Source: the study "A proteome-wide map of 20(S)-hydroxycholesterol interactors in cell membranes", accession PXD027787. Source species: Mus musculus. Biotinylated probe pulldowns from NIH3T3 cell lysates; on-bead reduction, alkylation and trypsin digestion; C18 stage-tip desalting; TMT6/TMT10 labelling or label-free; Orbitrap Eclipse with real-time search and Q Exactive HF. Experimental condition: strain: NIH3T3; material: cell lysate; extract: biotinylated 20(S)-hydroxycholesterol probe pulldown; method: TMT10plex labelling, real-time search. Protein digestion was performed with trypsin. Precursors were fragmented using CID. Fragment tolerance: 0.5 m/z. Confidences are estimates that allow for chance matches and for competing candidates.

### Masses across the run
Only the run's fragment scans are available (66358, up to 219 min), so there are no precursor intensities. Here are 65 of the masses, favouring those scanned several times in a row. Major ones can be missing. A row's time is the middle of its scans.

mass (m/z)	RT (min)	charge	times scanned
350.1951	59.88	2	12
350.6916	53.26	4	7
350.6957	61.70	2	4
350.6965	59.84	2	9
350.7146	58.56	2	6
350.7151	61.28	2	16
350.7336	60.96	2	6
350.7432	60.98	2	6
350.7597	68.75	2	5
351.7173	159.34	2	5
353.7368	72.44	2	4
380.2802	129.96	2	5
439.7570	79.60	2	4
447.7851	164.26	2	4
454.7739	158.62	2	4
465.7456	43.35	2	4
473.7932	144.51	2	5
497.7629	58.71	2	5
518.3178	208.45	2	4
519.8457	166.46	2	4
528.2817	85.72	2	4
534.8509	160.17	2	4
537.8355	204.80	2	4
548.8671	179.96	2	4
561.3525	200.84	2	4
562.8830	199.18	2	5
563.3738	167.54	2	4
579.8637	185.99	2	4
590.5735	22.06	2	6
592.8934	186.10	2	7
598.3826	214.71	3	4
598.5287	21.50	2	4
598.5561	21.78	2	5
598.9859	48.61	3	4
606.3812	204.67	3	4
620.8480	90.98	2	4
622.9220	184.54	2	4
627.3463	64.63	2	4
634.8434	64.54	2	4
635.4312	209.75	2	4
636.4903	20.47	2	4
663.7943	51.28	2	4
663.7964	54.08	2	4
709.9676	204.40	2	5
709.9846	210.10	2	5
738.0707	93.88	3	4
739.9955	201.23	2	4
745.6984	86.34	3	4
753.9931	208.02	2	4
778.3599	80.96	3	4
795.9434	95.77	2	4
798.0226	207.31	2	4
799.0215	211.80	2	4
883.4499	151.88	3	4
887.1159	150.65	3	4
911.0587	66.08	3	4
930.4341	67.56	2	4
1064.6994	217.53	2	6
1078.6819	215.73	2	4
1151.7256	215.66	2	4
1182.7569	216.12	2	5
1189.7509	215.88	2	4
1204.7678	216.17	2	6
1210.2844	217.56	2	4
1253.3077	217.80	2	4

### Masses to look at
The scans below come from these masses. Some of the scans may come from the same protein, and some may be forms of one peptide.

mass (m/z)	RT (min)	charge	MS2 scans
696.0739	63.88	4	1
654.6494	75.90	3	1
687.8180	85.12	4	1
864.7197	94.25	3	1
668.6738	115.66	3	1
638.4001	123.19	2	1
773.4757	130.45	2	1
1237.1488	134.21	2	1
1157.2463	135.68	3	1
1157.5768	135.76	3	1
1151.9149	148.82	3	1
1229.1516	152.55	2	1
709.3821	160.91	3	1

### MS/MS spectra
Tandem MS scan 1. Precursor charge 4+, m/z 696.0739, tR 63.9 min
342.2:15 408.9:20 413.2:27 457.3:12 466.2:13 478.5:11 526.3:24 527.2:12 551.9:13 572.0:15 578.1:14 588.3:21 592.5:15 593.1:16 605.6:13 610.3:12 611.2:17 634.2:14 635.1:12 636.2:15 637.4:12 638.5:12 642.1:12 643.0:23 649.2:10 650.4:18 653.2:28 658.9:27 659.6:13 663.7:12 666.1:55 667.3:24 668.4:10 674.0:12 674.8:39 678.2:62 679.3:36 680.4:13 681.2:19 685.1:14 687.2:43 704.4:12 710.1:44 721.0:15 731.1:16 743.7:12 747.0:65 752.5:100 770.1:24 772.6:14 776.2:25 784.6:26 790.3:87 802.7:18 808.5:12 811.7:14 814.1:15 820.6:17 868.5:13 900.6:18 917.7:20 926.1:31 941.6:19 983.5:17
Best match: (+229.16)-QTEALQNQAQHQEDDHSQMGTR (almost certain, 99%)
Assignments: 721.0 = y12 2+, 820.6 = y14 2+, 941.6 = y16 2+, 588.3 = b3, 900.6 = b6, 868.5 = b13 2+, 926.1 = b14 2+, 983.5 = b15 2+

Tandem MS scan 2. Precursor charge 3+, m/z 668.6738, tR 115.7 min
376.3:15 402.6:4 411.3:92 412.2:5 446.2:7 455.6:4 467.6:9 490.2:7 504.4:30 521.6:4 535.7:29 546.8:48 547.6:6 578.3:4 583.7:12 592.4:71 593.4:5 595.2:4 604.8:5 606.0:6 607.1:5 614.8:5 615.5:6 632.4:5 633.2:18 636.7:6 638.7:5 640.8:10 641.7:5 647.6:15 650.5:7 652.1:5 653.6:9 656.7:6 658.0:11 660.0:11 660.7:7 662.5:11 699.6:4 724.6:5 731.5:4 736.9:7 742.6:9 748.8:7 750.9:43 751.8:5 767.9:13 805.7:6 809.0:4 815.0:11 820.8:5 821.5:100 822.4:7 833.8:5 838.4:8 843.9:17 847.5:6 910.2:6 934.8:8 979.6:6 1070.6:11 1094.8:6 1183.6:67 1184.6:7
Best match: (+229.16)-GSFTC(+57.02)QC(+57.02)LPGYQK(+229.16) (almost certain, 99%)
Assignments: 376.3 = y1, 504.4 = y2, 724.6 = y4, 821.5 = y5, 411.3 = y5 2+, 934.8 = y6, 467.6 = y6 2+, 1094.8 = y7, 742.6 = y10 2+, 1070.6 = b7, 535.7 = b7 2+, 1183.6 = b8, 592.4 = b8 2+, 640.8 = b9 2+, 750.9 = b11 2+, 815.0 = b12 2+, 650.5 = y3-NH3, 822.4 = y5 iso1, 1184.6 = b8 iso1

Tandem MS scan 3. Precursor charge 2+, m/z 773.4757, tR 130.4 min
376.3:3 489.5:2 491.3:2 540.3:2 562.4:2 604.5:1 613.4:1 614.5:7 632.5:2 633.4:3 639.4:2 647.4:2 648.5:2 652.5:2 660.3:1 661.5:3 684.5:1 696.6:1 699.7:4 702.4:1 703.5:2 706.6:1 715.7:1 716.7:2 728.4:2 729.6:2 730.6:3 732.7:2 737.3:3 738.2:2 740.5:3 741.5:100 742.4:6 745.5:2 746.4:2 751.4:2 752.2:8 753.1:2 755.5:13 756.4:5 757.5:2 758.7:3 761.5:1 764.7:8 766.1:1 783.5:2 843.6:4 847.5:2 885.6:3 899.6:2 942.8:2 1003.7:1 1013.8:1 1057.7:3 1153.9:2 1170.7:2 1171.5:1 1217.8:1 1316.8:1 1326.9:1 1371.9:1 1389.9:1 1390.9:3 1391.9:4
Best match: (+229.16)-VGM(+15.99)AVGSPLLK(+229.16) (highly likely, 90%)
Assignments: 376.3 = y1, 699.7 = y4, 843.6 = y6, 703.5 = b5, 1057.7 = b9, 1170.7 = b10, 732.7 = a6, 764.7 = p-H2O 2+, 1171.5 = b10 iso1

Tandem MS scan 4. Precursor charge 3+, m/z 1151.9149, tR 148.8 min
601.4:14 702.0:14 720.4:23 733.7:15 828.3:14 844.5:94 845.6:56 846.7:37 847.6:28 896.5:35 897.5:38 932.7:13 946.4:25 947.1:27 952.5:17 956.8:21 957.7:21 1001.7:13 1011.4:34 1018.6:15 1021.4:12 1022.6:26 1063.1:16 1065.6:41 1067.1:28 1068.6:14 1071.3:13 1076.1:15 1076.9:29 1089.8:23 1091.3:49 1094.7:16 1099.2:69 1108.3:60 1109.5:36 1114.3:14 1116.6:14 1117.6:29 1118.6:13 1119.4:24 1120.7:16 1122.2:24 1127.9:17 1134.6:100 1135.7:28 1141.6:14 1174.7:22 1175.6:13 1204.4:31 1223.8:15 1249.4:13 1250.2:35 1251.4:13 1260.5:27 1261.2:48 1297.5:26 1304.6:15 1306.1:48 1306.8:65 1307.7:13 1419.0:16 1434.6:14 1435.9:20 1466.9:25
Best match: (+229.16)-ETNK(+229.16)YEGWPEVVEMEGC(+57.02)IPQK(+229.16)QD (almost certain, 99%)
Assignments: 844.5 = y5, 1117.6 = y7, 1174.7 = y8, 1434.6 = y10, 1094.7 = b5, 1223.8 = b6, 1466.9 = b8, 896.5 = b11 2+, 1076.1 = b14 2+, 1249.4 = b17 2+, 1306.1 = b18 2+, 601.4 = y3-H2O, 1001.7 = b13-H2O 2+, 946.4 = y14 2+ or b12 2+, 845.6 = y5 iso1, 1118.6 = y7 iso1, 1175.6 = y8 iso1

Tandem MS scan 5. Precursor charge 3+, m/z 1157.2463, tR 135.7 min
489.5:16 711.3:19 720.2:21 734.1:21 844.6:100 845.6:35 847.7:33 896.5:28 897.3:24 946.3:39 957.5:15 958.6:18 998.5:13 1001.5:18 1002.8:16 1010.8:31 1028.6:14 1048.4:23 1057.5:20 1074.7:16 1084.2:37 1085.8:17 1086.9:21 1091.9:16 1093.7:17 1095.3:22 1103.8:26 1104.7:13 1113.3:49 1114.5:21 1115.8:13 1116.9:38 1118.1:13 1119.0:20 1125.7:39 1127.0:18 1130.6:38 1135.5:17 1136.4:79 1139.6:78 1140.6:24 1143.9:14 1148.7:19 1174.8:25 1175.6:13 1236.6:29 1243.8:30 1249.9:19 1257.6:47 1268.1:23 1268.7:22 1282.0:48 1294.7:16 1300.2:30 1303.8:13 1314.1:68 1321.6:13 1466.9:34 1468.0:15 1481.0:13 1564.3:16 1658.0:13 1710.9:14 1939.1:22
Against scan 4, this peptide measures about 15.99 Da heavier. Recurring here: that scan's b8, b11 2+, y5 and y8. Shifted by that mass, divided by the ion's charge: that scan's b14 2+ to 1084.2, b18 2+ to 1314.1.
Best match: (+229.16)-ETNK(+229.16)YEGWPEVVEM(+15.99)EGC(+57.02)IPQK(+229.16)QD (almost certain, 99%)
Assignments: 844.6 = y5, 957.5 = y6, 1174.8 = y8, 1303.8 = y9, 1002.8 = y15 2+, 1466.9 = b8, 734.1 = b8 2+, 896.5 = b11 2+, 946.3 = b12 2+, 1010.8 = b13 2+, 1084.2 = b14 2+, 1148.7 = b15 2+, 1314.1 = b18 2+, 1113.3 = b22 3+, 1001.5 = b13-H2O 2+, 1139.6 = b15-H2O 2+, 845.6 = y5 iso1, 1175.6 = y8 iso1, 1468.0 = b8 iso1

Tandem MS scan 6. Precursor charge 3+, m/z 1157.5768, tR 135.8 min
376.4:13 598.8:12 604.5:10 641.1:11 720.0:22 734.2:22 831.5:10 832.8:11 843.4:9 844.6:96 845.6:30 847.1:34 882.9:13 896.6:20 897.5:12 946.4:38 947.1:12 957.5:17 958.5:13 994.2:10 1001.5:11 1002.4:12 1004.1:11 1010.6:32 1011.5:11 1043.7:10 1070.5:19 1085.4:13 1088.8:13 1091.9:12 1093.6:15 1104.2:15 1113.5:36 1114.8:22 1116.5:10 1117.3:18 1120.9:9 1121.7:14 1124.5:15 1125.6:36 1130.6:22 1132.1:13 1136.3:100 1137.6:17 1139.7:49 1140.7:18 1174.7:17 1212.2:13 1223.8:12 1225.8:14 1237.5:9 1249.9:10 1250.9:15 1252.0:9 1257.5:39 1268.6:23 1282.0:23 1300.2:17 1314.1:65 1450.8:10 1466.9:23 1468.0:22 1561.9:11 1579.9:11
Compared with scan 5, the neutral mass is about 0.99 Da heavier. Recurring here: that scan's b12 2+, b18 2+, b22 3+, y5, y6 and y8.
Best match: (+229.16)-ETN(+0.98)K(+229.16)YEGWPEVVEM(+15.99)EGC(+57.02)IPQK(+229.16)QD (more likely than not, 75%); or (+229.16)-ETNK(+229.16)YEGWPEVVEM(+15.99)EGC(+57.02)IPQK(+229.16)QD with an M+1 precursor (less likely, 10%)
Assignments (top candidate): 844.6 = y5, 957.5 = y6, 1174.7 = y8, 1450.8 = y10, 1579.9 = y11, 946.4 = b12 2+, 1257.5 = b17 2+, 1314.1 = b18 2+, 1113.5 = b22 3+, 1002.4 = y15 2+ or b13-H2O 2+, 845.6 = y5 iso1, 958.5 = y6 iso1

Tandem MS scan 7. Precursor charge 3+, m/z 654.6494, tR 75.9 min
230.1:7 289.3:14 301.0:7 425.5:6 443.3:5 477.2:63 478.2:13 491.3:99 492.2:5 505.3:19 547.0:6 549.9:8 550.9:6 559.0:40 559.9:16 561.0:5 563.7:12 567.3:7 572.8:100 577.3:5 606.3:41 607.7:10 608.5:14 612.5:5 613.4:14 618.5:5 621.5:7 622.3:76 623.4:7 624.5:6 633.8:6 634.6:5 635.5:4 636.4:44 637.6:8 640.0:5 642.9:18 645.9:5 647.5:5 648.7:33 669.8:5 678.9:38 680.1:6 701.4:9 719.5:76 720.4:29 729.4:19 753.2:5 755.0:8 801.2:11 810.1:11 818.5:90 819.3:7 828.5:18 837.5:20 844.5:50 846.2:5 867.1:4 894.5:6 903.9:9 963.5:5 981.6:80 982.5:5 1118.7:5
Best match: (+229.16)-NPC(+57.02)QDHYVLTSENR (almost certain, 99%)
Assignments: 289.3 = y2, 505.3 = y4, 606.3 = y5, 719.5 = y6, 818.5 = y7, 1118.7 = y9, 810.1 = y13 2+, 844.5 = b5, 572.8 = b7 2+, 622.3 = b8 2+, 678.9 = b9 2+, 837.5 = b12 2+, 894.5 = b13 2+, 608.5 = y10-H2O 2+, 563.7 = b7-H2O 2+, 613.4 = b8-H2O 2+, 828.5 = b12-H2O 2+, 491.3 = y8 2+ or b6 2+, 701.4 = y6-H2O or a4, 729.4 = b4 or b10 2+, 981.6 = y8 or b6, 648.7 = p-H2O 3+, 720.4 = y6 iso1

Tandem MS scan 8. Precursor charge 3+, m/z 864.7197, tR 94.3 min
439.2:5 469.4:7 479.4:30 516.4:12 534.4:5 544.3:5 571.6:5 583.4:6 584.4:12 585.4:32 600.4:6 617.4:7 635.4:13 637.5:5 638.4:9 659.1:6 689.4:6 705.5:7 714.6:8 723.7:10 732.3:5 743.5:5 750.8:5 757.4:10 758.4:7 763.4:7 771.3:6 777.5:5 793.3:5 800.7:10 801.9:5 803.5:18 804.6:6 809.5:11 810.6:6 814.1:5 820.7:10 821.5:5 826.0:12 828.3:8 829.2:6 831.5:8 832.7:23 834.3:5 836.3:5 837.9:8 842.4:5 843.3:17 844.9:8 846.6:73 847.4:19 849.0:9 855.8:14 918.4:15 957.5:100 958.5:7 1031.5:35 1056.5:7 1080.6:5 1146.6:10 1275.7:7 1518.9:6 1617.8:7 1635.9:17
Best match: (+229.16)-GEQC(+57.02)VDIDEC(+57.02)TVPPYC(+57.02)HQR (almost certain, 99%)
Assignments: 600.4 = y4, 763.4 = y5, 957.5 = y7, 479.4 = y7 2+, 1056.5 = y8, 723.7 = y11 2+, 837.9 = y13 2+, 544.3 = b3, 803.5 = b5, 918.4 = b6, 1031.5 = b7, 1146.6 = b8, 1275.7 = b9, 638.4 = b9 2+, 1635.9 = b12, 583.4 = y4-NH3, 842.4 = y6-H2O, 843.3 = y6-NH3, 1617.8 = b12-H2O, 809.5 = b12-H2O 2+, 516.4 = a3 or b7 2+, 804.6 = b5 iso1, 958.5 = y7 iso1

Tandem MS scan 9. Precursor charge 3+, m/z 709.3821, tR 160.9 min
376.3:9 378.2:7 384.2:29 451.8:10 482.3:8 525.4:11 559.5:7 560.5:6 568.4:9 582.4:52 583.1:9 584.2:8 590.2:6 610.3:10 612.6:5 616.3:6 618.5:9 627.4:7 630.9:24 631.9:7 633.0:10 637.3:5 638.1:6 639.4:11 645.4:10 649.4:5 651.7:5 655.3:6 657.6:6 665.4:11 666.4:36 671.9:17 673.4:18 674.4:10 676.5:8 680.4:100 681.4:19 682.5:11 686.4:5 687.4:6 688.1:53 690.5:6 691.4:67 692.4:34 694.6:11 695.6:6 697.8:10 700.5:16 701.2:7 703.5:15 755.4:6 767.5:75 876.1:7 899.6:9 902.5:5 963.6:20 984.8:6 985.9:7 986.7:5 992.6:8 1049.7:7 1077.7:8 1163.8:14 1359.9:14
Best match: (+229.16)-FAGLHFFNPVPM(+15.99)M(+15.99)K(+229.16) (almost certain, 99%)
Assignments: 376.3 = y1, 767.5 = y4, 384.2 = y4 2+, 963.6 = y6, 482.3 = y6 2+, 1077.7 = y7, 686.4 = y9 2+, 618.5 = b4, 378.2 = b5 2+, 902.5 = b6, 451.8 = b6 2+, 1049.7 = b7, 525.4 = b7 2+, 1163.8 = b8, 582.4 = b8 2+, 630.9 = b9 2+, 1359.9 = b10, 680.4 = b10 2+, 703.5 = p-H2O 3+

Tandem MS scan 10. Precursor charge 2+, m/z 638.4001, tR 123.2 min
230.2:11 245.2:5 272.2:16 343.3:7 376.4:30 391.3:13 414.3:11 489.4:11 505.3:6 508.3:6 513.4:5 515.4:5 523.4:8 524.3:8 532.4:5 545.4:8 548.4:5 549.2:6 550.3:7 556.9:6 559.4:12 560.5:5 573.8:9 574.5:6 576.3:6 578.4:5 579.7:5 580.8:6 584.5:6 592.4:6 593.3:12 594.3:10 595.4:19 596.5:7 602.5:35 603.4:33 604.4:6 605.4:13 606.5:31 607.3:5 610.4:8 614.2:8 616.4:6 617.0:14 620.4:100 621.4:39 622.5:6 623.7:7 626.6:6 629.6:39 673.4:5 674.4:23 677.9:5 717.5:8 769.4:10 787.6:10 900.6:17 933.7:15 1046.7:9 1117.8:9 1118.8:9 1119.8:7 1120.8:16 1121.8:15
Best match: (+229.16)-LSEDIIK(+229.16) (highly likely, 90%)
Assignments: 376.4 = y1, 489.4 = y2, 602.5 = y3, 717.5 = y4, 933.7 = y6, 343.3 = b1, 559.4 = b3, 674.4 = b4, 787.6 = b5, 900.6 = b6, 584.5 = y3-H2O, 629.6 = p-H2O 2+, 560.5 = b3 iso1

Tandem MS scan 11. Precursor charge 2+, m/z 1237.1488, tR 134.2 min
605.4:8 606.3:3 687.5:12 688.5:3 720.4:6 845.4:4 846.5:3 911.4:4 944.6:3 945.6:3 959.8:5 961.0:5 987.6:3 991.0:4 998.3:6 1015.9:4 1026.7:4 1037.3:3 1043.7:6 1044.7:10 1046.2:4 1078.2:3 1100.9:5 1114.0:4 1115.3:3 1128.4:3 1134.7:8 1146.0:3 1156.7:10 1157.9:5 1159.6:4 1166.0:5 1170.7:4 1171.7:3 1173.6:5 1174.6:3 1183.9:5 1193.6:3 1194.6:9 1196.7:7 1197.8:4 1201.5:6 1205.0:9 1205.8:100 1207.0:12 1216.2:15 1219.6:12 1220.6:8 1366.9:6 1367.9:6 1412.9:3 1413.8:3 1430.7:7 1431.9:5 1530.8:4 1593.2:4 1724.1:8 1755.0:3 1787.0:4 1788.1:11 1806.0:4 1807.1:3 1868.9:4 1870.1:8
Best match: (+229.16)-TIQDGTVVLM(+15.99)ATYDDGATK(+229.16) (highly likely, 90%)
Assignments: 605.4 = y4, 720.4 = y5, 1170.7 = y9, 1430.7 = y11, 1787.0 = y15, 687.5 = b4, 845.4 = b6, 944.6 = b7, 1043.7 = b8, 1156.7 = b9, 1868.9 = b15, 1026.7 = b8-NH3, 606.3 = y4 iso1, 688.5 = b4 iso1, 1157.9 = b9 iso1, 1171.7 = y9 iso1, 1431.9 = y11 iso1

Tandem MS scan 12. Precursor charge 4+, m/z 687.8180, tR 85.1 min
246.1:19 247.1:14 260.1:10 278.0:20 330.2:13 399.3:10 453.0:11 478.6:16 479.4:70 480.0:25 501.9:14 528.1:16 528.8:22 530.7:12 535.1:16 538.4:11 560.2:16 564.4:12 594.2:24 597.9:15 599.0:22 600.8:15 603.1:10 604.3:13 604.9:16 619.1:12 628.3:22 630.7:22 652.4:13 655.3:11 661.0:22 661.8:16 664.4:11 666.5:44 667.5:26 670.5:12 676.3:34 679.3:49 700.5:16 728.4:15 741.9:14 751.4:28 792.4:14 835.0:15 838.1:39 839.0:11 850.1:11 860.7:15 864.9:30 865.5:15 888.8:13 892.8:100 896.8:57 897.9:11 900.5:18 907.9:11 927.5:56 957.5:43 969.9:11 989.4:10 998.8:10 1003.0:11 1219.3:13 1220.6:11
Relative to scan 8, this peptide measures about 156.11 Da heavier. Shared peaks include scan 8's y7, y7 2+ and y13 2+. Shifted by that mass: scan 8's b3 to 700.5 (b4 here).
Best match: (+229.16)-RGEQC(+57.02)VDIDEC(+57.02)TVPPYC(+57.02)HQR (highly likely, 90%)
Assignments: 957.5 = y7, 479.4 = y7 2+, 838.1 = y13 2+, 700.5 = b4, 896.8 = b13 2+

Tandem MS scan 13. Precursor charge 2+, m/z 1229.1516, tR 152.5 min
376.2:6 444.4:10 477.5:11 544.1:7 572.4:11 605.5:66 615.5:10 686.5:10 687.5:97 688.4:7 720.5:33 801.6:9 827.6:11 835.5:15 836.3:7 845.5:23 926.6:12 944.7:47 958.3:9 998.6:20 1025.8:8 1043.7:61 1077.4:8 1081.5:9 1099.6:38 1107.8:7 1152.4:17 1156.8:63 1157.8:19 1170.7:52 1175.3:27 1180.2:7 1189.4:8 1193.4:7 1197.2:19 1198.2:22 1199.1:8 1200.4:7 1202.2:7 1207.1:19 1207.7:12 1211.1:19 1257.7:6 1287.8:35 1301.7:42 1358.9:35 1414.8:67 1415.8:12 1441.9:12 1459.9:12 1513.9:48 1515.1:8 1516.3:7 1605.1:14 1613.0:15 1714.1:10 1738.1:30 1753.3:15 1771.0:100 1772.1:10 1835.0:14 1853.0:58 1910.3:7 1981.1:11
Relative to scan 11, this peptide measures about 15.99 Da lighter. The peaks in common include scan 11's b4, b6, b7, b8, b9, y4, y5 and y9. Moved by the same mass: scan 11's b15 to 1853.0, y11 to 1414.8, y15 to 1771.0.
Best match: (+229.16)-TIQDGTVVLMATYDDGATK(+229.16) (almost certain, 99%)
Assignments: 376.2 = y1, 477.5 = y2, 605.5 = y4, 720.5 = y5, 835.5 = y6, 998.6 = y7, 1099.6 = y8, 1170.7 = y9, 1301.7 = y10, 1414.8 = y11, 1513.9 = y12, 1613.0 = y13, 1714.1 = y14, 1771.0 = y15, 444.4 = b2, 572.4 = b3, 687.5 = b4, 845.5 = b6, 944.7 = b7, 1043.7 = b8, 1156.8 = b9, 1287.8 = b10, 1358.9 = b11, 1459.9 = b12, 1738.1 = b14, 1853.0 = b15, 1981.1 = b17, 827.6 = b6-H2O, 926.6 = b7-H2O, 1025.8 = b8-H2O, 1441.9 = b12-H2O, 1605.1 = b13-H2O, 1835.0 = b15-H2O, 688.4 = b4 iso1, 836.3 = y6 iso1, 1157.8 = b9 iso1, 1415.8 = y11 iso1, 1772.1 = y15 iso1

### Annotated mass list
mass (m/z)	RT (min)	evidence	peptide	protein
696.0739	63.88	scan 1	(+229.16)-QTEALQNQAQHQEDDHSQMGTR	a variant or close relative of Pdxdc1
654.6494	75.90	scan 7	(+229.16)-NPC(+57.02)QDHYVLTSENR	Efemp1
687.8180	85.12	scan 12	(+229.16)-RGEQC(+57.02)VDIDEC(+57.02)TVPPYC(+57.02)HQR	Efemp1
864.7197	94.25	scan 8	(+229.16)-GEQC(+57.02)VDIDEC(+57.02)TVPPYC(+57.02)HQR	Efemp1
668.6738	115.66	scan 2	(+229.16)-GSFTC(+57.02)QC(+57.02)LPGYQK(+229.16)	Efemp1
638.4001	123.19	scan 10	(+229.16)-LSEDIIK(+229.16)	Ikbip (or a close relative)
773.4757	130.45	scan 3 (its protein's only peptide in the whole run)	(+229.16)-VGM(+15.99)AVGSPLLK(+229.16)	Mrps18a (rests on one peptide)
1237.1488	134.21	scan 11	(+229.16)-TIQDGTVVLM(+15.99)ATYDDGATK(+229.16)	Fam3c
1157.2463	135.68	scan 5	(+229.16)-ETNK(+229.16)YEGWPEVVEM(+15.99)EGC(+57.02)IPQK(+229.16)QD	Fam3c
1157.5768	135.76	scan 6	(+229.16)-ETN(+0.98)K(+229.16)YEGWPEVVEM(+15.99)EGC(+57.02)IPQK(+229.16)QD (uncertain)	Fam3c
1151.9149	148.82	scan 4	(+229.16)-ETNK(+229.16)YEGWPEVVEMEGC(+57.02)IPQK(+229.16)QD	Fam3c
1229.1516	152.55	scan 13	(+229.16)-TIQDGTVVLMATYDDGATK(+229.16)	Fam3c
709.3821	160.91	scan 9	(+229.16)-FAGLHFFNPVPM(+15.99)M(+15.99)K(+229.16)	Hadh

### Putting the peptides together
- Scans 2, 7, 8 and 12: 4 peptides of EGF-containing fibulin-like extracellular matrix protein 1 (Efemp1, Q8BPB5). These scans cover residues 195-227 and 363-376 of its 493 residues.
- Scans 4, 5, 6, 11 and 13: 2 peptides of Protein FAM3C (Fam3c, Q91VU0). These scans cover residues 138-156 and 205-227 of its 227 residues.